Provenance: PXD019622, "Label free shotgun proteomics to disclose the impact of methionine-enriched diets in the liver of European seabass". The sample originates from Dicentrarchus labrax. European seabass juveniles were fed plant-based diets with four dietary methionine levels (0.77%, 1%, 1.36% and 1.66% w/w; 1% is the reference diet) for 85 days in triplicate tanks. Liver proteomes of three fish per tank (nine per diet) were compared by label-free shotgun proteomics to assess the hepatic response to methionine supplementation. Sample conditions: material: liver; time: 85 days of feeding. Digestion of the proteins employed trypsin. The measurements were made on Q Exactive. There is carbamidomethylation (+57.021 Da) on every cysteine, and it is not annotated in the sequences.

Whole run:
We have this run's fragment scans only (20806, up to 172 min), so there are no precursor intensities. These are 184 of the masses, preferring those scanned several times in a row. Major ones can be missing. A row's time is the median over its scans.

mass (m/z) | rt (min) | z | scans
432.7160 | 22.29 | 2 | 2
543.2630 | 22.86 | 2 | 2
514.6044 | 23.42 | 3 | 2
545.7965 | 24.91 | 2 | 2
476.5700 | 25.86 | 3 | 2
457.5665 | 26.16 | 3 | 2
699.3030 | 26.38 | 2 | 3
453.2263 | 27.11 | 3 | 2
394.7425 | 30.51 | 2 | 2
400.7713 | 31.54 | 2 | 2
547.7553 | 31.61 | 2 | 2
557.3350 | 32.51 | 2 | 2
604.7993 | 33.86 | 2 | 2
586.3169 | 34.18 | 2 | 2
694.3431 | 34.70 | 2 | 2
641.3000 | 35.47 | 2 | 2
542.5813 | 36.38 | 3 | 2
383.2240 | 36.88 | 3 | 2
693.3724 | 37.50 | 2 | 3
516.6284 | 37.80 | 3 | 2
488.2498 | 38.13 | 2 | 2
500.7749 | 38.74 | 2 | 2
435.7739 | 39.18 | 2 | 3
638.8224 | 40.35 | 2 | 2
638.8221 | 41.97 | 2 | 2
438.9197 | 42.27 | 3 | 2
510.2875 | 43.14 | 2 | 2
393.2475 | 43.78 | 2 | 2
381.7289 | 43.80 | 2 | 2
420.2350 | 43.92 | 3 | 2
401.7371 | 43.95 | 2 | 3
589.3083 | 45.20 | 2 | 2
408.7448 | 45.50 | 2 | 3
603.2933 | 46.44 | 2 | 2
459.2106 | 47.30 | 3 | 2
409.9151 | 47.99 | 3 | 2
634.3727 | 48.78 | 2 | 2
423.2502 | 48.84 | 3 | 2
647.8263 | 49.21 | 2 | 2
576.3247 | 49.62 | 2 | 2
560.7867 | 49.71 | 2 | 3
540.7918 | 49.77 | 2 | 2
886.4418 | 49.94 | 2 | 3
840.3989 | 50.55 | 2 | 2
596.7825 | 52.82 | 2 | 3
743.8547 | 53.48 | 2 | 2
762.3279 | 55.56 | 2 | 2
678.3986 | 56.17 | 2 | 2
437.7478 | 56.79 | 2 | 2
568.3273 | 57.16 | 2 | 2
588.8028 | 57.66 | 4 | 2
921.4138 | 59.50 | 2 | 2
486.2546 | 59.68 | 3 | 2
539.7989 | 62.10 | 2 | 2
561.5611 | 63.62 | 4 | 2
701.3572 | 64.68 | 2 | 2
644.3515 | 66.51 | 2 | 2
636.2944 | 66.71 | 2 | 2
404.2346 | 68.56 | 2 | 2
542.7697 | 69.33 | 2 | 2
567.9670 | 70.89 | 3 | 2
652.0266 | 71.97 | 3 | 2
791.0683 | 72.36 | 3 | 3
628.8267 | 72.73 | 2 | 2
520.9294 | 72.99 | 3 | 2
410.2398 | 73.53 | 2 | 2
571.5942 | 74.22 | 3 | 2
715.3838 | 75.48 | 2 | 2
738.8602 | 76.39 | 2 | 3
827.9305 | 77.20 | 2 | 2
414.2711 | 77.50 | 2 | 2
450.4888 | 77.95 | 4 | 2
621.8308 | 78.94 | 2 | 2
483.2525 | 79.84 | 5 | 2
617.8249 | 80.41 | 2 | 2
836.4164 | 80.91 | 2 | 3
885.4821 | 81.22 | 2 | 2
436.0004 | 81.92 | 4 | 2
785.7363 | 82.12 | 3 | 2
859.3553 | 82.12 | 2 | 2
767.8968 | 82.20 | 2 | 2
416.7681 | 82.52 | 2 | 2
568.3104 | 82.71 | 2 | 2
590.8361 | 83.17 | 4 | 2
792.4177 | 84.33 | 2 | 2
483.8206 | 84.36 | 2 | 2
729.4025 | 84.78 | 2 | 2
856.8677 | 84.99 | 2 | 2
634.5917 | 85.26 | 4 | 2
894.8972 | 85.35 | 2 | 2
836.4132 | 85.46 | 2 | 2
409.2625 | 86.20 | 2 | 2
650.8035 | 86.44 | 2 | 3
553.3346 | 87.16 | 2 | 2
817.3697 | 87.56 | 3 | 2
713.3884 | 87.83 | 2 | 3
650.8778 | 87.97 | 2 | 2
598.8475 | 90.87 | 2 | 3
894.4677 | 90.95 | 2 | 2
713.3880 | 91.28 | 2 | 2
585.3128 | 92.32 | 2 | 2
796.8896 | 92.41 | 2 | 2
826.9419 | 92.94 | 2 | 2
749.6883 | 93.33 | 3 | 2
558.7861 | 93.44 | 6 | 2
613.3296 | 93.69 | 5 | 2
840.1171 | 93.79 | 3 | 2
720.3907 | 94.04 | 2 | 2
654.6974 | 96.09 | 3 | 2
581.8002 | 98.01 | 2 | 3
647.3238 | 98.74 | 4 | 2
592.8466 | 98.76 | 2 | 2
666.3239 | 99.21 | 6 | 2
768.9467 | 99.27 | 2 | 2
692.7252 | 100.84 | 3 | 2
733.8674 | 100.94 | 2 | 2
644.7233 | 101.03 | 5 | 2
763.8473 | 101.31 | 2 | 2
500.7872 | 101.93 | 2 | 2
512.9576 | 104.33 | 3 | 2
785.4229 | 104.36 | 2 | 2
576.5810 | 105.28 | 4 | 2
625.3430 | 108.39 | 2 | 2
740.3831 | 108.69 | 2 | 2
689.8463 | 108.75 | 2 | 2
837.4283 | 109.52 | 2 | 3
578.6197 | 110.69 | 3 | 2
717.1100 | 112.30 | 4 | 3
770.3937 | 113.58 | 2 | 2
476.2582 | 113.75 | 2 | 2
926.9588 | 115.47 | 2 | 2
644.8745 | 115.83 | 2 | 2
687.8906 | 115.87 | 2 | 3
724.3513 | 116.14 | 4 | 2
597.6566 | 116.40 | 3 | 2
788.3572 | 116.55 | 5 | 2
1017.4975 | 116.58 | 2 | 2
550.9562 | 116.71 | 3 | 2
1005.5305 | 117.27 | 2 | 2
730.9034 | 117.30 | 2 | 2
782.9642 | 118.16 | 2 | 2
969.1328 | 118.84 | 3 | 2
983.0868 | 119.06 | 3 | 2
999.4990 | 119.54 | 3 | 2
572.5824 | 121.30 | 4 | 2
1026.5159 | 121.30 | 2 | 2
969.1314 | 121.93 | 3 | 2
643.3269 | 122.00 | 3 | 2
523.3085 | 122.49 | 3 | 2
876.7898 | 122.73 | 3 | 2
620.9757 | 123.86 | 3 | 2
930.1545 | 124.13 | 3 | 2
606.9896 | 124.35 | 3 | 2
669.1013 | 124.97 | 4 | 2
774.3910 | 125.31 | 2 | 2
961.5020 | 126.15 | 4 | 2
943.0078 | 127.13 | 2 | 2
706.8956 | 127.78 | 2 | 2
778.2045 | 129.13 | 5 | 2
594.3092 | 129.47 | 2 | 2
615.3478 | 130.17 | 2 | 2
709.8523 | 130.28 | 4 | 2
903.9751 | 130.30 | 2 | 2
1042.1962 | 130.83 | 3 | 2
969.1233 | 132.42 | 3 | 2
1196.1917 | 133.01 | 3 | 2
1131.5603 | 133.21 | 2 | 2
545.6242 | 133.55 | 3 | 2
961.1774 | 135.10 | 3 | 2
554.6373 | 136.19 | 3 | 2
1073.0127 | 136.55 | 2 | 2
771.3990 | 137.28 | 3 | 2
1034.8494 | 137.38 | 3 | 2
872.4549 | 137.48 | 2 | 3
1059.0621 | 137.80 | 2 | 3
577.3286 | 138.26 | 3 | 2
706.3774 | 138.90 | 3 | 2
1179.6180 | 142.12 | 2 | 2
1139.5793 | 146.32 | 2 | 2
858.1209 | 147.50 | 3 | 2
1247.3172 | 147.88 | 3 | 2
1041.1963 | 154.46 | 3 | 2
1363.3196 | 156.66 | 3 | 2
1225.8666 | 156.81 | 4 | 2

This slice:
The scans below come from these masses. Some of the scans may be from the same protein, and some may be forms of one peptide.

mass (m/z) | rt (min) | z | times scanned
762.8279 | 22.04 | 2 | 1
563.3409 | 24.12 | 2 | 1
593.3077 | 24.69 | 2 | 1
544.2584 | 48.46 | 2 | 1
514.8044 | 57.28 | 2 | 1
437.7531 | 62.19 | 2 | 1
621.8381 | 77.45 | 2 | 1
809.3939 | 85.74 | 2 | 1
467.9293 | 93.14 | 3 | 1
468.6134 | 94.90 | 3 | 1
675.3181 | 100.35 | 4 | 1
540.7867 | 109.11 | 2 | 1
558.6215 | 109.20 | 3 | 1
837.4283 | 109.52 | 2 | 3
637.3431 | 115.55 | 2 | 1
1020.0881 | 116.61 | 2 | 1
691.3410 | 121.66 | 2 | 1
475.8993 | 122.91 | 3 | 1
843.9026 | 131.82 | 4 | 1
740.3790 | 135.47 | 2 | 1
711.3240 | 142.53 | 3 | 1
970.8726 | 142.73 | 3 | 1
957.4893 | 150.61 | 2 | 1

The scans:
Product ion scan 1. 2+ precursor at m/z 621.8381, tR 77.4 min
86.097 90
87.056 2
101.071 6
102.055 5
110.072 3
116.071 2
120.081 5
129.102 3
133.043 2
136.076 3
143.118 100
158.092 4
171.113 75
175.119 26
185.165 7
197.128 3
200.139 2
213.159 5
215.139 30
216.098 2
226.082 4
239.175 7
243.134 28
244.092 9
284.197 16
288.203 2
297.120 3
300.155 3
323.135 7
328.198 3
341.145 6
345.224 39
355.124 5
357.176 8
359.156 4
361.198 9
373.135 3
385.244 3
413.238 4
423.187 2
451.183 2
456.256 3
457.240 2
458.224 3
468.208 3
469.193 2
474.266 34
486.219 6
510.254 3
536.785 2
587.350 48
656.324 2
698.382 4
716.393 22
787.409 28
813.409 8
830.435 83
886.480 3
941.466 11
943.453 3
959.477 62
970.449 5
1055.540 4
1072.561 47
ID: AVLENELEGIR
Confidence: high
Annotated peaks:
| m/z | ion |
|---|---|
| 143.118 | a2 |
| 86.097 | Imm-L/I |
| 830.435 | y7 |
| 171.113 | b2 |
| 959.477 | y8 |
| 587.350 | y5 |
| 1072.561 | y9 |
| 345.224 | y3 |
| 474.266 | y4 |
| 215.139 | LE-CO internal |
| 243.134 | LE internal |
| 175.119 | y1 |
| 716.393 | y6 |
| 284.197 | b3 |
| 941.466 | y8-H2O |
| 244.092 | EN internal |
| 357.176 | LEN internal |
| 813.409 | y7-NH3 |
| 185.165 | VL-CO internal |
| 486.219 | LENE internal |
| 102.055 | Imm-E |
| 355.124 | ENE-H2O internal |
| 213.159 | VL internal |
| 226.082 | EN-H2O internal |
| 158.092 | y1-NH3 |
| 698.382 | y6-H2O |
| 413.238 | b4 |
| 1055.540 | y9-NH3 |
| 300.155 | LEG internal |
| 373.135 | ENE internal |
| 456.256 | y4-H2O |
| 385.244 | a4 |
| 510.254 | b5-NH3 |
| 328.198 | y3-NH3 |
| 87.056 | Imm-N |
| 457.240 | y4-NH3 |
| 288.203 | y2 |
| 216.098 | EN-CO internal |
| 656.324 | b6 |
| 536.785 | y9++ |

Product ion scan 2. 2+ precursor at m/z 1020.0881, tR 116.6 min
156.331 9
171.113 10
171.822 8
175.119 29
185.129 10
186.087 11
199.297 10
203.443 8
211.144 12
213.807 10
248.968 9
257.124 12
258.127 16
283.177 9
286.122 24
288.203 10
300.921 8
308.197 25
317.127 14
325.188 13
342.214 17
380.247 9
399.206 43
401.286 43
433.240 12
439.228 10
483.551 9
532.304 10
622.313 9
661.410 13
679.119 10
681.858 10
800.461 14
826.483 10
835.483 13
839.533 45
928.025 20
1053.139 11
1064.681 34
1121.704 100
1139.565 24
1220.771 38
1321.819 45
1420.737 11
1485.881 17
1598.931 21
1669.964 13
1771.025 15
ID: ALGGAAGGYTVGPKPLIDLLR
Confidence: high
Annotated peaks:
| m/z | ion |
|---|---|
| 1121.704 | y10 |
| 1321.819 | y12 |
| 839.533 | y7 |
| 401.286 | y3 |
| 1220.771 | y11 |
| 1064.681 | y9 |
| 175.119 | y1 |
| 1598.931 | y15 |
| 928.025 | y19++ |
| 661.410 | y12++ |
| 835.483 | y16++ |
| 1669.964 | y16 |
| 211.144 | PL internal |
| 257.124 | GGAA internal |
| 186.087 | GGA internal |
| 171.113 | LG internal |
| 288.203 | y2 |
| 185.129 | b2 |
| 826.483 | y16-H2O++ |
| 283.177 | GPK internal |

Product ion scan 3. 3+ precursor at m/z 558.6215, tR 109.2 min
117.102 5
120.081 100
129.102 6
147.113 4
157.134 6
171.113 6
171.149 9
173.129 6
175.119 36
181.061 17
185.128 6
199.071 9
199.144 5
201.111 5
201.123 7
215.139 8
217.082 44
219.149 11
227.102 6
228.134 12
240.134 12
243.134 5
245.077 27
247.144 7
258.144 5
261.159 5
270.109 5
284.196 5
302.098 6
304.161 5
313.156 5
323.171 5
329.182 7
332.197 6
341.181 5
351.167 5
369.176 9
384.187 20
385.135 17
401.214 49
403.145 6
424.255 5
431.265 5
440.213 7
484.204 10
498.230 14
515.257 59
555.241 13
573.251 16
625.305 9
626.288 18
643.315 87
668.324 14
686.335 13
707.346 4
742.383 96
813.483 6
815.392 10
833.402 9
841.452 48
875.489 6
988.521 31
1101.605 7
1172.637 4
ID: DEGTVALFVVQNPER
Confidence: high
Annotated peaks:
| m/z | ion |
|---|---|
| 120.081 | Imm-F |
| 742.383 | y6 |
| 643.315 | y5 |
| 515.257 | y4 |
| 401.214 | y3 |
| 841.452 | y7 |
| 217.082 | a2 |
| 175.119 | y1 |
| 988.521 | y8 |
| 245.077 | b2 |
| 384.187 | y3-NH3 |
| 626.288 | y5-NH3 |
| 385.135 | b4-H2O |
| 573.251 | b6 |
| 668.324 | b7-H2O |
| 498.230 | y4-NH3 |
| 555.241 | b6-H2O |
| 686.335 | b7 |
| 240.134 | GTV-H2O internal |
| 228.134 | VQ internal |
| 219.149 | FV-CO internal |
| 815.392 | b8-H2O |
| 484.204 | b5-H2O |
| 625.305 | y5-H2O |
| 171.149 | VV-CO internal |
| 833.402 | b8 |
| 329.182 | GTVA internal |
| 1101.605 | y9 |
| 247.144 | FV internal |
| 201.123 | TV internal |
| 302.098 | b3 |
| 157.134 | AL-CO internal |
| 185.128 | AL internal |
| 171.113 | VA internal |
| 403.145 | b4 |
| 332.197 | ALF internal |
| 227.102 | PE internal |
| 173.129 | TV-CO internal |
| 261.159 | LF internal |
| 199.144 | VV internal |
| 304.161 | y2 |
| 201.111 | y3++ |
| 313.156 | y5-H2O++ |
| 258.144 | GTV internal |
| 284.196 | VAL internal |
| 431.265 | VALF internal |
| 1172.637 | y10 |

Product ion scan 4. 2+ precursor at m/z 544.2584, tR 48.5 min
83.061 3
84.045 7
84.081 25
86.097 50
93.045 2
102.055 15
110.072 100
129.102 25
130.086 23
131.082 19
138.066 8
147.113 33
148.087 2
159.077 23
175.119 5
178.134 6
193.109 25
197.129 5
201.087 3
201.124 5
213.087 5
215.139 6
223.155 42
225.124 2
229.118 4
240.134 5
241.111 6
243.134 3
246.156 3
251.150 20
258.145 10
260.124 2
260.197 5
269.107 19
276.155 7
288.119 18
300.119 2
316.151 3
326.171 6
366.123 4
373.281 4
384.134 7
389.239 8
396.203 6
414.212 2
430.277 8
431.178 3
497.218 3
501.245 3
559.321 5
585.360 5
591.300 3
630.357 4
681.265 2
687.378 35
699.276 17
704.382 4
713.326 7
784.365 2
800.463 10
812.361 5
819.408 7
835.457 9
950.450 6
ID: HMDLSDLEK
Confidence: high
Annotated peaks:
| m/z | ion |
|---|---|
| 110.072 | Imm-H |
| 86.097 | Imm-L/I |
| 147.113 | y1 |
| 129.102 | y1-H2O |
| 84.081 | Imm-K-NH3 |
| 130.086 | y1-NH3 |
| 269.107 | b2 |
| 699.276 | b6 |
| 102.055 | Imm-E |
| 258.145 | y2-H2O |
| 389.239 | y3 |
| 819.408 | y7 |
| 84.045 | Imm-E-H2O |
| 276.155 | y2 |
| 384.134 | b3 |
| 241.111 | a2 |
| 215.139 | LE-CO internal |
| 950.450 | y8 |
| 201.124 | LS internal |
| 812.361 | b7 |
| 704.382 | y6 |
| 366.123 | b3-H2O |
| 229.118 | DL internal |
| 431.178 | DLSD internal |
| 243.134 | LE internal |
| 497.218 | b4 |
| 591.300 | y5 |
| 316.151 | DLS internal |
| 681.265 | b6-H2O |
| 784.365 | a7 |
| 225.124 | LE-H2O internal |
Probably co-isolated: SAEIGAEALAR, charge 2, m/z 544.29; its peaks: b2 159.077, y1 175.119, y2 246.156, b3 288.119, y4 430.277, y5 559.321, y6 630.357, y7 687.378, y8 800.463

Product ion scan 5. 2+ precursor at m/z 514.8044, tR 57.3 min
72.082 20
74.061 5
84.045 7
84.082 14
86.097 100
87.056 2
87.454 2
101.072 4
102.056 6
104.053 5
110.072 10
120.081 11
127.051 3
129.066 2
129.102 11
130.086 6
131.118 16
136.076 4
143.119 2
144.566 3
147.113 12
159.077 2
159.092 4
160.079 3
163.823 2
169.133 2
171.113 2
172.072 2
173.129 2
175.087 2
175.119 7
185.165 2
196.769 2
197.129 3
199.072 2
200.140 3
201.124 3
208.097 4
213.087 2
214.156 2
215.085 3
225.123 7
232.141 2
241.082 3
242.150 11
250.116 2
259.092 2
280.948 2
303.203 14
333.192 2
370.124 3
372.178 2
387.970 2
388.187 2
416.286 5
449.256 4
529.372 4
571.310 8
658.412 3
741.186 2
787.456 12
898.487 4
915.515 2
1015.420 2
ID: LQEELIGVK
Confidence: high
Annotated peaks:
| m/z | ion |
|---|---|
| 86.097 | Imm-L/I |
| 72.082 | Imm-V |
| 303.203 | y3 |
| 84.082 | Imm-K-NH3 |
| 147.113 | y1 |
| 787.456 | y7 |
| 242.150 | b2 |
| 129.102 | y1-H2O |
| 84.045 | Imm-E-H2O |
| 225.123 | b2-NH3 |
| 130.086 | y1-NH3 |
| 102.056 | Imm-E |
| 416.286 | y4 |
| 449.256 | y8-H2O++ |
| 898.487 | y8-NH3 |
| 529.372 | y5 |
| 101.072 | Imm-Q |
| 658.412 | y6 |
| 241.082 | EE-H2O internal |
| 171.113 | IG internal |
| 259.092 | EE internal |
| 372.178 | EEL internal |
| 143.119 | IG-CO internal |
| 214.156 | a2 |
| 915.515 | y8 |

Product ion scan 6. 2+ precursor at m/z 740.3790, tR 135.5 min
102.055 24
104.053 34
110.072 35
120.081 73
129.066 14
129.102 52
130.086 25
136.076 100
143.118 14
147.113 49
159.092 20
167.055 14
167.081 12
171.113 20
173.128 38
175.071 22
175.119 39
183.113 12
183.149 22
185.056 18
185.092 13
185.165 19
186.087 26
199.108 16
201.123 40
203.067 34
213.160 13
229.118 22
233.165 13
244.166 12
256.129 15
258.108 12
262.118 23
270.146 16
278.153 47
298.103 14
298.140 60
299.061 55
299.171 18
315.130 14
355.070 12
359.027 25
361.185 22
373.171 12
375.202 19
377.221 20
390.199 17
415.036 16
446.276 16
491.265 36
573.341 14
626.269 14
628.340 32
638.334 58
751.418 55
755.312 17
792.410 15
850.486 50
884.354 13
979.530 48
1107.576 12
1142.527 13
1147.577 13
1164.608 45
ID: DSLGQEVLFNVMK
Confidence: high
Annotated peaks:
| m/z | ion |
|---|---|
| 120.081 | Imm-F |
| 298.140 | b3-H2O |
| 638.334 | y5 |
| 751.418 | y6 |
| 129.102 | y1-H2O |
| 850.486 | y7 |
| 147.113 | y1 |
| 979.530 | y8 |
| 278.153 | y2 |
| 1164.608 | y10 |
| 201.123 | SL internal |
| 173.128 | SL-CO internal |
| 491.265 | y4 |
| 104.053 | Imm-M |
| 203.067 | b2 |
| 186.087 | GQ internal |
| 130.086 | y1-NH3 |
| 102.055 | Imm-E |
| 262.118 | FN internal |
| 175.071 | a2 |
| 361.185 | FNV internal |
| 229.118 | EV internal |
| 377.221 | y3 |
| 171.113 | LG internal |
| 185.165 | VL-CO internal |
| 375.202 | LFN internal |
| 185.056 | b2-H2O |
| 299.171 | LGQ internal |
| 143.118 | LG-CO internal |
| 315.130 | GQE internal |
| 213.160 | VL internal |
| 1147.577 | y10-NH3 |
| 373.171 | b4 |
| 258.108 | QE internal |
| 183.113 | SL-H2O internal |

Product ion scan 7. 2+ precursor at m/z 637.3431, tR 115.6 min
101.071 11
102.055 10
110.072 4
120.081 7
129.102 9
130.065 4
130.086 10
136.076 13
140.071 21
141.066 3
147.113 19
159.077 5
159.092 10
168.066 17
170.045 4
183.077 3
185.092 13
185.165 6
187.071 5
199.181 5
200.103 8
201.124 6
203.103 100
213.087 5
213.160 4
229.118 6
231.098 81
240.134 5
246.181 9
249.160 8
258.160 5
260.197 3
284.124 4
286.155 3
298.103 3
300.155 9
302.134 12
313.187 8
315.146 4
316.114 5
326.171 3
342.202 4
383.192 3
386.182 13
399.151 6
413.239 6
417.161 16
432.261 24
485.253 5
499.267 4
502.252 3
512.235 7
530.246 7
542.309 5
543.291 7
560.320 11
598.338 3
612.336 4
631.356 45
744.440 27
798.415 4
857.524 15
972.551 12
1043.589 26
ID: TEADLIAQWVK
Confidence: high
Annotated peaks:
| m/z | ion |
|---|---|
| 203.103 | a2 |
| 231.098 | b2 |
| 631.356 | y5 |
| 744.440 | y6 |
| 1043.589 | y9 |
| 432.261 | y3 |
| 147.113 | y1 |
| 417.161 | b4 |
| 857.524 | y7 |
| 386.182 | AQW internal |
| 972.551 | y8 |
| 302.134 | b3 |
| 101.071 | Imm-Q |
| 560.320 | y4 |
| 130.086 | y1-NH3 |
| 102.055 | Imm-E |
| 159.092 | Imm-W |
| 300.155 | ADL internal |
| 129.102 | y1-H2O |
| 246.181 | y2 |
| 200.103 | AQ internal |
| 313.187 | IAQ internal |
| 512.235 | b5-H2O |
| 543.291 | y4-NH3 |
| 530.246 | b5 |
| 399.151 | b4-H2O |
| 413.239 | ADLI internal |
| 229.118 | DL internal |
| 201.124 | DL-CO internal |
| 213.087 | b2-H2O |
| 258.160 | WV-CO internal |
| 159.077 | AD-CO internal |
| 187.071 | AD internal |
| 542.309 | y4-H2O |
| 316.114 | EAD internal |
| 485.253 | AQWV internal |
| 342.202 | DLI internal |
| 499.267 | IAQW internal |
| 315.146 | QW internal |
| 284.124 | b3-H2O |
| 298.103 | EAD-H2O internal |
| 502.252 | a5 |
| 286.155 | WV internal |

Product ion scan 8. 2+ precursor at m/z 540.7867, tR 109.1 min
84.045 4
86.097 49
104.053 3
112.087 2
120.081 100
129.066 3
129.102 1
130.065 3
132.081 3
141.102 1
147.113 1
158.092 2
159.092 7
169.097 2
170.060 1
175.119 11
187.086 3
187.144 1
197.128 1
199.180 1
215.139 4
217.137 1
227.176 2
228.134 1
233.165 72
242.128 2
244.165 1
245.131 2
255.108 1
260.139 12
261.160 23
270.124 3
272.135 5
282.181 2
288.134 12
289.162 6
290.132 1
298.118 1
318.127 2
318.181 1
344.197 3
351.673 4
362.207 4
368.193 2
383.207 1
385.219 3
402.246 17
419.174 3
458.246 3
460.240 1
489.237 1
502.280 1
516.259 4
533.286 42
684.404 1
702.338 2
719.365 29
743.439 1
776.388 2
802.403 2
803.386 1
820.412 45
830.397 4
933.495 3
ID: FLTWMLNR
Confidence: high
Annotated peaks:
| m/z | ion |
|---|---|
| 120.081 | Imm-F |
| 233.165 | a2 |
| 86.097 | Imm-L/I |
| 820.412 | y6 |
| 533.286 | y4 |
| 719.365 | y5 |
| 261.160 | b2 |
| 402.246 | y3 |
| 260.139 | TW-CO internal |
| 288.134 | TW internal |
| 175.119 | y1 |
| 159.092 | Imm-W |
| 289.162 | y2 |
| 272.135 | y2-NH3 |
| 362.207 | b3 |
| 351.673 | y5-NH3++ |
| 215.139 | LT internal |
| 516.259 | y4-NH3 |
| 344.197 | b3-H2O |
| 419.174 | TWM internal |
| 385.219 | y3-NH3 |
| 933.495 | y7 |
| 104.053 | Imm-M |
| 270.124 | TW-H2O internal |
| 458.246 | y7-H2O++ |
| 318.127 | WM internal |
| 802.403 | y6-H2O |
| 112.087 | Imm-R-NH3 |
| 158.092 | y1-NH3 |
| 702.338 | y5-NH3 |
| 245.131 | ML internal |
| 803.386 | y6-NH3 |
| 187.144 | LT-CO internal |
| 290.132 | WM-CO internal |
| 228.134 | LN internal |
| 217.137 | ML-CO internal |
| 197.128 | LT-H2O internal |

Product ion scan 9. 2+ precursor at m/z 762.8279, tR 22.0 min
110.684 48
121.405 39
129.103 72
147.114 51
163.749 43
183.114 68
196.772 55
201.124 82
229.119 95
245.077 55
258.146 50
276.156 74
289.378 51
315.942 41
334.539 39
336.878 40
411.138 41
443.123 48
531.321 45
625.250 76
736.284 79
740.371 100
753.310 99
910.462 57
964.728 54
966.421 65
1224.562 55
ID: LDENSNVQM[+15.9949]SDEK
Confidence: high
Annotated peaks:
| m/z | ion |
|---|---|
| 753.310 | y6 |
| 229.119 | b2 |
| 201.124 | a2 |
| 736.284 | y6-NH3 |
| 625.250 | y5 |
| 276.156 | y2 |
| 129.103 | y1-H2O |
| 966.421 | y8 |
| 245.077 | DE internal |
| 147.114 | y1 |
| 258.146 | y2-H2O |

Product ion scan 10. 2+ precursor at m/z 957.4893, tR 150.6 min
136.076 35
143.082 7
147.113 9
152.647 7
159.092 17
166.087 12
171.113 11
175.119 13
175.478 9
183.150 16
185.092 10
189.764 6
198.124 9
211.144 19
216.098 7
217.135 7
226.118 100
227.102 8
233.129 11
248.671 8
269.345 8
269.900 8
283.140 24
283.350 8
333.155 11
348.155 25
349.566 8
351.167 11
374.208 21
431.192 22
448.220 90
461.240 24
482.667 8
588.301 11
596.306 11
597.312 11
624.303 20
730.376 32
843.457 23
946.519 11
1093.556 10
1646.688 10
ID: none found

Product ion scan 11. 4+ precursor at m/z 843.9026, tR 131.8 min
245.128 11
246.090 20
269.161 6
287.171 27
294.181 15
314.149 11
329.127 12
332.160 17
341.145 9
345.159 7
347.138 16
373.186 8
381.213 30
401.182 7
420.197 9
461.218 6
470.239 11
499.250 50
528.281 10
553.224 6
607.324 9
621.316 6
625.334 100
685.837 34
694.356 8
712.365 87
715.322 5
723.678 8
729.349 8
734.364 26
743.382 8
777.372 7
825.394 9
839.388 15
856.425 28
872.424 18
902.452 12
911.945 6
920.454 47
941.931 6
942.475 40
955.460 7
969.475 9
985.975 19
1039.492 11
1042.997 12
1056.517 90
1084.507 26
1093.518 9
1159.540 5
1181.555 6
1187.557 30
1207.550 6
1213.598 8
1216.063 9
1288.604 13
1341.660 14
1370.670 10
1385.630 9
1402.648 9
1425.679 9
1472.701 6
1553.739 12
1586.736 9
ID: TGKPDPNEVFREPPFQMNTMNVMSPFSFK
Confidence: high
Annotated peaks:
| m/z | ion |
|---|---|
| 625.334 | y5 |
| 1056.517 | y9 |
| 712.365 | y6 |
| 499.250 | b5 |
| 920.454 | b16++ |
| 942.475 | y8 |
| 685.837 | b12++ |
| 1187.557 | y10 |
| 381.213 | y3 |
| 856.425 | b15++ |
| 287.171 | b3 |
| 1084.507 | b19-H2O++ |
| 734.364 | b13++ |
| 246.090 | MN internal |
| 985.975 | b17++ |
| 332.160 | SPF internal |
| 347.138 | MNT internal |
| 839.388 | b8 |
| 294.181 | y2 |
| 1288.604 | y11 |
| 1042.997 | b18++ |
| 329.127 | MNT-H2O internal |
| 314.149 | SPF-H2O internal |
| 1039.492 | y9-NH3 |
| 245.128 | PF internal |
| 470.239 | PPFQ internal |
| 528.281 | y4 |
| 1370.670 | b12 |
| 1093.518 | b19++ |
| 607.324 | y5-H2O |
| 1402.648 | y12 |
| 341.145 | PNE internal |
| 1216.063 | b21++ |
| 1385.630 | y12-NH3 |
| 420.197 | b8++ |
| 825.394 | y7-H2O |
| 373.186 | PFQ internal |
| 694.356 | y6-H2O |
| 729.349 | b19+++ |
| 743.382 | PNEVFR internal |
| 345.159 | MNV internal |
| 553.224 | PDPNE internal |
| 621.316 | b11++ |
| 269.161 | b3-H2O |
| 911.945 | b16-NH3++ |
| 461.218 | b9-NH3++ |
| 1207.550 | b21-NH3++ |
| 715.322 | PPFQMN internal |

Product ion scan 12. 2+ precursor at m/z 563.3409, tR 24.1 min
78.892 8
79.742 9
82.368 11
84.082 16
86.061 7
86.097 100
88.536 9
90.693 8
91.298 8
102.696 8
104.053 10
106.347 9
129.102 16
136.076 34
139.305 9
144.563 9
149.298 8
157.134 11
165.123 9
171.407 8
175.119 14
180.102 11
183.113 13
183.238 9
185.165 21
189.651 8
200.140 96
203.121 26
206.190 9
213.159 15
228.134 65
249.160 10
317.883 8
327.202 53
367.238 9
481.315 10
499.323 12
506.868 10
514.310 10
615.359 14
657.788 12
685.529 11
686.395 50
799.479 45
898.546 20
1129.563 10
ID: NIVIATGGRPK
Confidence: high
Annotated peaks:
| m/z | ion |
|---|---|
| 86.097 | Imm-L/I |
| 200.140 | a2 |
| 228.134 | b2 |
| 327.202 | b3 |
| 686.395 | y7 |
| 799.479 | y8 |
| 185.165 | IV-CO internal |
| 898.546 | y9 |
| 129.102 | y1-H2O |
| 84.082 | Imm-K-NH3 |
| 213.159 | IV internal |
| 615.359 | y6 |
| 514.310 | y5 |

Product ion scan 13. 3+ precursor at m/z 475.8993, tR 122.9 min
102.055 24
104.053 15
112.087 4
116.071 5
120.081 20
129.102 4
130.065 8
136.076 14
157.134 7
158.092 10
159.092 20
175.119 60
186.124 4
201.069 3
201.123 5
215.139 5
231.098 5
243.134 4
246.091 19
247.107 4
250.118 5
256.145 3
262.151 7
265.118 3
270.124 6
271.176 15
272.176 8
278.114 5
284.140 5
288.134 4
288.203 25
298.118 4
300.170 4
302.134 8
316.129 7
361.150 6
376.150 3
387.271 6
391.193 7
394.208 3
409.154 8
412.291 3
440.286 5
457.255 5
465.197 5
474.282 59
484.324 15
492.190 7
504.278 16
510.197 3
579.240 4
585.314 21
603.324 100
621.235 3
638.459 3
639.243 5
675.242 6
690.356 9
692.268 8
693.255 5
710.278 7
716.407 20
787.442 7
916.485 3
ID: MNYTEAIEWLR
Confidence: high
Annotated peaks:
| m/z | ion |
|---|---|
| 603.324 | y4 |
| 175.119 | y1 |
| 474.282 | y3 |
| 288.203 | y2 |
| 102.055 | Imm-E |
| 585.314 | y4-H2O |
| 159.092 | Imm-W |
| 716.407 | y5 |
| 246.091 | b2 |
| 271.176 | y2-NH3 |
| 104.053 | Imm-M |
| 136.076 | Imm-Y |
| 158.092 | y1-NH3 |
| 272.176 | WL-CO internal |
| 409.154 | b3 |
| 692.268 | b6-H2O |
| 302.134 | TEA internal |
| 710.278 | b6 |
| 316.129 | EW internal |
| 787.442 | y6 |
| 492.190 | b4-H2O |
| 278.114 | NY internal |
| 231.098 | TE internal |
| 457.255 | y3-NH3 |
| 639.243 | b5 |
| 215.139 | IE-CO internal |
| 693.255 | b6-NH3 |
| 465.197 | YTEA internal |
| 250.118 | NY-CO internal |
| 298.118 | EW-H2O internal |
| 112.087 | Imm-R-NH3 |
| 243.134 | IE internal |
| 247.107 | YT-H2O internal |
| 288.134 | EW-CO internal |
| 300.170 | WL internal |
| 621.235 | b5-H2O |
| 916.485 | y7 |
| 510.197 | b4 |
| 265.118 | YT internal |

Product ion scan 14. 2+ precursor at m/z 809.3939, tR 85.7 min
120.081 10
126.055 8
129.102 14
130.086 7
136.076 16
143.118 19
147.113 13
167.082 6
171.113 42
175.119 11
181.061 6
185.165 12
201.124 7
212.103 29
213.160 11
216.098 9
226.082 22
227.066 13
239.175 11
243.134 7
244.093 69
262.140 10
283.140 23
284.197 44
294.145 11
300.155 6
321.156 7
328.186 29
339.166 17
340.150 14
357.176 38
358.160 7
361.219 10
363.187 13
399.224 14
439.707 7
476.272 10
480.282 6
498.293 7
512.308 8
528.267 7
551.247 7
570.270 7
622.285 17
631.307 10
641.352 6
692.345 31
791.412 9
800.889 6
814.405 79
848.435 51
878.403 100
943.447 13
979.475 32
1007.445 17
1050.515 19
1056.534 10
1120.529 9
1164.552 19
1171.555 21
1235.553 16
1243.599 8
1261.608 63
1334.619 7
ID: QDLPNAMGVSELTDK
Confidence: high
Annotated peaks:
| m/z | ion |
|---|---|
| 244.093 | b2 |
| 1261.608 | y12 |
| 848.435 | y8 |
| 357.176 | b3 |
| 979.475 | y9 |
| 692.345 | y6 |
| 212.103 | PN internal |
| 283.140 | PNA internal |
| 226.082 | b2-H2O |
| 1050.515 | y10 |
| 1164.552 | y11 |
| 339.166 | b3-H2O |
| 622.285 | b6-NH3 |
| 129.102 | y1-H2O |
| 340.150 | b3-NH3 |
| 147.113 | y1 |
| 227.066 | b2-NH3 |
| 363.187 | y3 |
| 262.140 | y2 |
| 631.307 | y12++ |
| 476.272 | y4 |
| 791.412 | y7 |
| 216.098 | a2 |
| 1243.599 | y12-H2O |
| 243.134 | EL internal |
| 130.086 | y1-NH3 |
| 551.247 | b5-NH3 |
| 570.270 | PNAMGV internal |
Probably co-isolated: AVLVDLEPGTM[+15.9949]DSVR, charge 2, m/z 809.41; its peaks: b2 171.113, y1 175.119, b3 284.197, y3 361.219, b5 498.293, y8 878.403, y9 1007.445, y10 1120.529, y11 1235.553, y12 1334.619

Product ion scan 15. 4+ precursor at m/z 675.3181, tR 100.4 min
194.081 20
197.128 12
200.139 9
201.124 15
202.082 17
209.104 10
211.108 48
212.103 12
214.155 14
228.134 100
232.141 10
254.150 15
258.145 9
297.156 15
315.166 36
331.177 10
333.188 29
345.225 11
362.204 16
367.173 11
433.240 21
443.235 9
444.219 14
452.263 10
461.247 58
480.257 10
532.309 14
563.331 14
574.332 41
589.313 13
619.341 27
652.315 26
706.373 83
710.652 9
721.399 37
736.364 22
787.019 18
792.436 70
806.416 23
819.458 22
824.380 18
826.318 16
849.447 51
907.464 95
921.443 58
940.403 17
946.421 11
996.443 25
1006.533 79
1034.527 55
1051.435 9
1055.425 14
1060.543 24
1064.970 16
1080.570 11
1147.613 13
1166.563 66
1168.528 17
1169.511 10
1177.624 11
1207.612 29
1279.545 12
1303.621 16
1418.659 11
ID: VQISAAHTDEDIDHCVDAFIQTGR
Confidence: high
Annotated peaks:
| m/z | ion |
|---|---|
| 228.134 | b2 |
| 907.464 | y8 |
| 1006.533 | y9 |
| 792.436 | y7 |
| 1166.563 | y10 |
| 461.247 | y4 |
| 211.108 | b2-NH3 |
| 574.332 | y5 |
| 721.399 | y6 |
| 333.188 | y3 |
| 652.315 | y11++ |
| 996.443 | y17++ |
| 824.380 | y22+++ |
| 1303.621 | y11 |
| 1064.970 | y18++ |
| 201.124 | IS internal |
| 444.219 | y4-NH3 |
| 367.173 | SAAH internal |
| 1418.659 | y12 |
| 209.104 | AH internal |
| 232.141 | y2 |
| 443.235 | y4-H2O |
| 200.139 | a2 |

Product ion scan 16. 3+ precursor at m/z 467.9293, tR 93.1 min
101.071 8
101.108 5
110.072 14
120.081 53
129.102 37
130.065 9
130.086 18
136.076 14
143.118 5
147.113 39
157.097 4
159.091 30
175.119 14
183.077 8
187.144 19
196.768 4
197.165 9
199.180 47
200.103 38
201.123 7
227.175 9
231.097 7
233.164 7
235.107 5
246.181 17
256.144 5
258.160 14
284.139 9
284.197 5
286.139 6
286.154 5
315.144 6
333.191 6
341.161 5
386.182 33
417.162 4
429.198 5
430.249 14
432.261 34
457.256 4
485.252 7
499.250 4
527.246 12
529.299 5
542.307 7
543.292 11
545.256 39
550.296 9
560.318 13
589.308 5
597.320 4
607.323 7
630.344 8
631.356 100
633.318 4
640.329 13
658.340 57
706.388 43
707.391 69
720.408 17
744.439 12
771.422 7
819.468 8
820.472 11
Relative to scan 7, this peptide measures about 128.09 Da heavier. Shared peaks include that scan's y1, y2, y3, y4, y5 and y6. Moved by the same mass: that scan's b4 to 545.256 (b5 here), b5 to 658.340 (b6 here).
ID: KTEADLIAQWVK
Confidence: high
Annotated peaks:
| m/z | ion |
|---|---|
| 631.356 | y5 |
| 658.340 | b6 |
| 545.256 | b5 |
| 147.113 | y1 |
| 129.102 | y1-H2O |
| 432.261 | y3 |
| 386.182 | AQW internal |
| 159.091 | Imm-W |
| 130.086 | y1-NH3 |
| 246.181 | y2 |
| 560.318 | y4 |
| 640.329 | b6-H2O |
| 527.246 | b5-H2O |
| 744.439 | y6 |
| 543.292 | y4-NH3 |
| 101.071 | Imm-Q |
| 630.344 | a6 |
| 542.307 | y4-H2O |
| 485.252 | AQWV internal |
| 771.422 | b7 |
| 101.108 | a1 |
| 429.198 | EADL internal |
| 417.162 | TEAD internal |

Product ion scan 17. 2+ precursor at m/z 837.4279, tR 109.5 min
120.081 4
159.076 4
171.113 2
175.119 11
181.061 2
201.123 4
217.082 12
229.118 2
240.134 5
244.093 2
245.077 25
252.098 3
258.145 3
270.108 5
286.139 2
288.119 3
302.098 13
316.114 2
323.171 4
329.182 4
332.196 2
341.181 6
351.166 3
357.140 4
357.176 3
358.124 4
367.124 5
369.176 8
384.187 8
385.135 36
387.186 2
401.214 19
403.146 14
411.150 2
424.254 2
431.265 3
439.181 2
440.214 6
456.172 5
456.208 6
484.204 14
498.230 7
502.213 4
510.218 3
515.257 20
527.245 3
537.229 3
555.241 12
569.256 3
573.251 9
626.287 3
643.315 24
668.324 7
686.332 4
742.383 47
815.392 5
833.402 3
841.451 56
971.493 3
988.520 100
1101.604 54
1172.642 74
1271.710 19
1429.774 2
Same neutral mass as scan 3, in a different charge state and at about the same time. The peaks in common include that scan's y3, y4, y5, y6, y7, y8, y9 and y10.
ID: DEGTVALFVVQNPER
Confidence: high
Annotated peaks:
| m/z | ion |
|---|---|
| 988.520 | y8 |
| 1172.642 | y10 |
| 841.451 | y7 |
| 1101.604 | y9 |
| 742.383 | y6 |
| 385.135 | b4-H2O |
| 245.077 | b2 |
| 643.315 | y5 |
| 515.257 | y4 |
| 1271.710 | y11 |
| 401.214 | y3 |
| 484.204 | b5-H2O |
| 403.146 | b4 |
| 302.098 | b3 |
| 217.082 | a2 |
| 555.241 | b6-H2O |
| 175.119 | y1 |
| 573.251 | b6 |
| 384.187 | y3-NH3 |
| 668.324 | b7-H2O |
| 498.230 | y4-NH3 |
| 240.134 | GTV-H2O internal |
| 270.108 | EGT-H2O internal |
| 815.392 | b8-H2O |
| 120.081 | Imm-F |
| 329.182 | GTVA internal |
| 201.123 | TV internal |
| 159.076 | GT internal |
| 686.332 | b7 |
| 502.213 | b5 |
| 431.265 | VALF internal |
| 971.493 | y8-NH3 |
| 288.119 | EGT internal |
| 833.402 | b8 |
| 626.287 | y5-NH3 |
| 258.145 | GTV internal |
| 171.113 | VA internal |
| 332.196 | ALF internal |
| 1429.774 | y13 |
| 387.186 | EGTV internal |

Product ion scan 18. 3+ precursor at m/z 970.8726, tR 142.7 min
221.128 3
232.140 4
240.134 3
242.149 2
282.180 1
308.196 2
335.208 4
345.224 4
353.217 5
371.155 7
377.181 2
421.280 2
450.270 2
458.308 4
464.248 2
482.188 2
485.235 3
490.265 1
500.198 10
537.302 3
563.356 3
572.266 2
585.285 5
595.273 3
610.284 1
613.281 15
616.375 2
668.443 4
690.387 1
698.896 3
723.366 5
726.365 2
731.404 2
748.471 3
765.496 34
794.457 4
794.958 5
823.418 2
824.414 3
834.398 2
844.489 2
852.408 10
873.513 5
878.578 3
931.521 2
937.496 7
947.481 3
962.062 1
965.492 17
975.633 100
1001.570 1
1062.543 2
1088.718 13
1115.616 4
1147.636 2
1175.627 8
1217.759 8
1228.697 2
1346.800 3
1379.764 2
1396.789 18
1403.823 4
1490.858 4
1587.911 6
ID: TFQLQLLSPSSNVVPALNQGTVTQVIR
Confidence: fairly high
Annotated peaks:
| m/z | ion |
|---|---|
| 1396.789 | y13 |
| 873.513 | y8 |
| 1115.616 | b10 |
| 698.896 | y13++ |
| 221.128 | a2 |
| 731.404 | b6 |
| 616.375 | y5 |
| 377.181 | b3 |
| 1228.697 | y11 |
| 1379.764 | y13-NH3 |
| 844.489 | b7 |
| 931.521 | b8 |
| 1001.570 | y9 |
| 690.387 | y13-NH3++ |
| 490.265 | b4 |

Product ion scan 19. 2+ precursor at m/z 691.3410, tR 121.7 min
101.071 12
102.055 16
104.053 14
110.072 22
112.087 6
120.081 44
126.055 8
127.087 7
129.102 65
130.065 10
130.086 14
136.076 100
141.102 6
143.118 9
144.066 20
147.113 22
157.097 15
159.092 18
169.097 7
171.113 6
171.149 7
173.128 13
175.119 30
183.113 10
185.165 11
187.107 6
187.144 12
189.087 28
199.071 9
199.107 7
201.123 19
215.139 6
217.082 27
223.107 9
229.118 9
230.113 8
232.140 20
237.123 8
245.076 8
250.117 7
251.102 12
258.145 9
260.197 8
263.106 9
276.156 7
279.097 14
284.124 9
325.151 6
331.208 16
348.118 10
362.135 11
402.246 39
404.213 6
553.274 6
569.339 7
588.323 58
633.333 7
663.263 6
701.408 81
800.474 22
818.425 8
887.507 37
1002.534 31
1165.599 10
ID: DTYDSVLWAVGR
Confidence: high
Annotated peaks:
| m/z | ion |
|---|---|
| 136.076 | Imm-Y |
| 701.408 | y6 |
| 129.102 | VG-CO internal |
| 588.323 | y5 |
| 402.246 | y4 |
| 887.507 | y8 |
| 1002.534 | y9 |
| 175.119 | y1 |
| 189.087 | a2 |
| 217.082 | b2 |
| 800.474 | y7 |
| 232.140 | y2 |
| 159.092 | Imm-W |
| 331.208 | y3 |
| 157.097 | VG internal |
| 279.097 | YD internal |
| 251.102 | YD-CO internal |
| 362.135 | b3-H2O |
| 1165.599 | y10 |
| 199.071 | b2-H2O |
| 143.118 | AV-CO internal |
| 169.097 | SV-H2O internal |
| 112.087 | Imm-R-NH3 |
| 171.113 | AV internal |
| 663.263 | b6-H2O |
| 187.107 | SV internal |

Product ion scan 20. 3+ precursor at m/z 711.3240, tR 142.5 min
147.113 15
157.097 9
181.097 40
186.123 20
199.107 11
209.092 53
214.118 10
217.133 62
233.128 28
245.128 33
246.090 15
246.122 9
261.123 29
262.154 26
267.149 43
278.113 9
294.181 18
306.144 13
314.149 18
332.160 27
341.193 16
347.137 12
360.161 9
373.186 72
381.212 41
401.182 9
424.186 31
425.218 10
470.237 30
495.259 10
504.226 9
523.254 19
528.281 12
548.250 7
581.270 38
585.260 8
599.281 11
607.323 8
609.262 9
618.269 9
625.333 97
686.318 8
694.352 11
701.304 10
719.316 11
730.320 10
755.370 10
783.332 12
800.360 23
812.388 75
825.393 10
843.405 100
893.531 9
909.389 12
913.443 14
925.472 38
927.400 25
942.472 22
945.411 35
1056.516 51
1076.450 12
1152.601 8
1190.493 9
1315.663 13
Against scan 11, this peptide measures about 1240.63 Da lighter. Shared peaks include scan 11's y2, y3, y4, y5, y8 and y9.
ID: EPPFQMNTMNVMSPFSFK
Confidence: high
Annotated peaks:
| m/z | ion |
|---|---|
| 843.405 | y7 |
| 625.333 | y5 |
| 373.186 | PFQ internal |
| 217.133 | PF-CO internal |
| 209.092 | b2-H2O |
| 1056.516 | y9 |
| 381.212 | y3 |
| 581.270 | b5-H2O |
| 945.411 | b8 |
| 245.128 | PF internal |
| 470.237 | PPFQ internal |
| 332.160 | SPF internal |
| 927.400 | b8-H2O |
| 942.472 | y8 |
| 186.123 | NV-CO internal |
| 314.149 | SPF-H2O internal |
| 294.181 | y2 |
| 246.090 | MN internal |
| 147.113 | y1 |
| 306.144 | b3-H2O |
| 528.281 | y4 |
| 347.137 | MNT internal |
| 1076.450 | b9 |
| 599.281 | b5 |
| 694.352 | y6-H2O |
| 199.107 | a2 |
| 719.316 | PFQMNT internal |
| 730.320 | b6 |
| 214.118 | NV internal |
| 825.393 | y7-H2O |
| 504.226 | PFQM internal |
| 1190.493 | b10 |
| 618.269 | PFQMN internal |
| 607.323 | y5-H2O |

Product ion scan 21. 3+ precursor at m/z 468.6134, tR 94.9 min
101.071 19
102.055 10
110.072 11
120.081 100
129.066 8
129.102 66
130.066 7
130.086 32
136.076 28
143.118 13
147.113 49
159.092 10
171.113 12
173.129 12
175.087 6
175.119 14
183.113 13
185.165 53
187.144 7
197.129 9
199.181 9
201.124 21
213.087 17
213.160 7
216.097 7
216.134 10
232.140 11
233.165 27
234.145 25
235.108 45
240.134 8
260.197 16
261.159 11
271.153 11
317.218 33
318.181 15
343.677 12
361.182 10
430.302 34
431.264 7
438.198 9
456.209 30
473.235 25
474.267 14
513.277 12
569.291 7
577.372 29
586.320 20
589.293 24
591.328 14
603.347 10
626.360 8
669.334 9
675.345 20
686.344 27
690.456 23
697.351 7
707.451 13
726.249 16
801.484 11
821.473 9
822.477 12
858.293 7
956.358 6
ID: KETNLQLFLGLK
Confidence: high
Annotated peaks:
| m/z | ion |
|---|---|
| 120.081 | Imm-F |
| 129.102 | y1-H2O |
| 147.113 | y1 |
| 430.302 | y4 |
| 317.218 | y3 |
| 130.086 | y1-NH3 |
| 456.209 | b4-NH3 |
| 577.372 | y5 |
| 473.235 | b4 |
| 690.456 | y6 |
| 586.320 | b5 |
| 101.071 | Imm-Q |
| 260.197 | y2 |
| 318.181 | FLG internal |
| 801.484 | y7-NH3 |
| 102.055 | Imm-E |
| 240.134 | b2-H2O |
| 697.351 | b6-NH3 |
| 431.264 | LFLG internal |
| 569.291 | b5-NH3 |

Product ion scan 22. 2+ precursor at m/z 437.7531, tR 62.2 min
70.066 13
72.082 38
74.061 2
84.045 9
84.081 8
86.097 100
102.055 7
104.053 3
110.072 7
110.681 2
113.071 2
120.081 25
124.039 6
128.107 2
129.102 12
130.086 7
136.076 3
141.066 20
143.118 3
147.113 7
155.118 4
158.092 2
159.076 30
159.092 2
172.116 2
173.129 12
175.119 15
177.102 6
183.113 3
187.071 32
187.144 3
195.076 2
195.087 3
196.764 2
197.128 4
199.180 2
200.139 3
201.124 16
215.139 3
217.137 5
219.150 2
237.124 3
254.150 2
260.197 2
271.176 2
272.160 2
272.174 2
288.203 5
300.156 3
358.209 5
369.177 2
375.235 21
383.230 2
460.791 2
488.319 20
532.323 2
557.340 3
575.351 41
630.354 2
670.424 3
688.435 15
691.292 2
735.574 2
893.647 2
ID: GELSISLR
Confidence: high
Annotated peaks:
| m/z | ion |
|---|---|
| 86.097 | Imm-L/I |
| 575.351 | y5 |
| 187.071 | b2 |
| 159.076 | a2 |
| 375.235 | y3 |
| 488.319 | y4 |
| 201.124 | LS internal |
| 175.119 | y1 |
| 688.435 | y6 |
| 173.129 | LS-CO internal |
| 84.045 | Imm-E-H2O |
| 102.055 | Imm-E |
| 358.209 | y3-NH3 |
| 288.203 | y2 |
| 557.340 | y5-H2O |
| 300.156 | b3 |
| 670.424 | y6-H2O |
| 183.113 | LS-H2O internal |
| 271.176 | y2-NH3 |
| 369.177 | b4-H2O |
| 272.160 | a3 |
| 158.092 | y1-NH3 |

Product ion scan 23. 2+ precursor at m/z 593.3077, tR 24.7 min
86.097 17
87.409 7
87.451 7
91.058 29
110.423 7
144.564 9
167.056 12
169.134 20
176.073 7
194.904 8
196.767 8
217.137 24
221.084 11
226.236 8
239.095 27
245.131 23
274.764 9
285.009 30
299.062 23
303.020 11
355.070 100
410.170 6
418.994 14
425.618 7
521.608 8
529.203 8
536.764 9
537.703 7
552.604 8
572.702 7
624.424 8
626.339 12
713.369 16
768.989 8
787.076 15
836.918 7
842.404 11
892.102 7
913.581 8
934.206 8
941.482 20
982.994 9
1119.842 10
ID: LMVESHNSLR
Confidence: high
Annotated peaks:
| m/z | ion |
|---|---|
| 217.137 | a2 |
| 245.131 | b2 |
| 941.482 | y8 |
| 86.097 | Imm-L/I |
| 713.369 | y6 |
| 626.339 | y5 |
| 842.404 | y7 |
| 536.764 | y9++ |

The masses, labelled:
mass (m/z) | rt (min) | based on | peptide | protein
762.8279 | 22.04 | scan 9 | LDENSNVQM[+15.9949]SDEK | a variant or close relative of cyp1a1
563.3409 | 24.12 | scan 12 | NIVIATGGRPK | txnrd2.2
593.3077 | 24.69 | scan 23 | LMVESHNSLR | galk1
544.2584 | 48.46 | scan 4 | HMDLSDLEK | gcat
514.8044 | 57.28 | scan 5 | LQEELIGVK | evi5b
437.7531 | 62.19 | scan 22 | GELSISLR | Alpha-2-macroglobulin (A0A8P4G962)
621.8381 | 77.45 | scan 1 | AVLENELEGIR | gcat
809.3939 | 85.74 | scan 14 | QDLPNAMGVSELTDK | a variant or close relative of arf2b
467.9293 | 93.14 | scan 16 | KTEADLIAQWVK | dpp7
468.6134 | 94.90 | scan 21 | KETNLQLFLGLK | eefsec
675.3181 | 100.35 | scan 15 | VQISAAHTDEDIDHCVDAFIQTGR | gcat
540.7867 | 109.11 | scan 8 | FLTWMLNR | nars1
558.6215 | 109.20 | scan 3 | DEGTVALFVVQNPER | HAAO
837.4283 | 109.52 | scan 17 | DEGTVALFVVQNPER | HAAO
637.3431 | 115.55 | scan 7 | TEADLIAQWVK | dpp7
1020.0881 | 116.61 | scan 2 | ALGGAAGGYTVGPKPLIDLLR | gcat
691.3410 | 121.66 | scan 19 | DTYDSVLWAVGR | txnrd2.2
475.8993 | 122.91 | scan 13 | MNYTEAIEWLR | nars1
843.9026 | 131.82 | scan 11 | TGKPDPNEVFREPPFQMNTMNVMSPFSFK | HAAO
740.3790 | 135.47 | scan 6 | DSLGQEVLFNVMK | evi5b
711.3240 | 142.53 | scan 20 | EPPFQMNTMNVMSPFSFK | HAAO
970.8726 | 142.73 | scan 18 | TFQLQLLSPSSNVVPALNQGTVTQVIR | ap1g1
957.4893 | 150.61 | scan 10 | not assigned | -

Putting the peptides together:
- Scans 1, 2, 4 and 15: 4 peptides of 2-amino-3-ketobutyrate coenzyme A ligase, mitochondrial (gcat, A0A8P4GJ67). These scans cover residues 37-47, 186-194, 274-294 and 398-421 of its 427 residues.
- Scans 3, 11, 17 and 20: 3 peptides of 3-hydroxyanthranilate 3,4-dioxygenase (HAAO, A0A8C4GEC1). These scans cover residues 159-187 and 270-284 of its 287 residues.
- Scans 5 and 6: 2 peptides of Ecotropic viral integration site 5 (evi5b, A0A8C4GFT8). These scans cover residues 190-202 and 542-550 of its 831 residues.
- Scans 7 and 16: 2 peptides of Dipeptidyl peptidase 2 (dpp7, A0A8C4DQM6). These scans cover residues 474-485 of its 495 residues.
- Scans 8 and 13: 2 peptides of Asparagine--tRNA ligase, cytoplasmic (nars1, A0A8P4FX03). These scans cover residues 402-412 and 534-541 of its 559 residues.
- Scans 12 and 19: 2 peptides of thioredoxin-disulfide reductase (NADPH) (txnrd2.2, A0A8C4ICR0). These scans cover residues 161-171 and 278-289 of its 491 residues.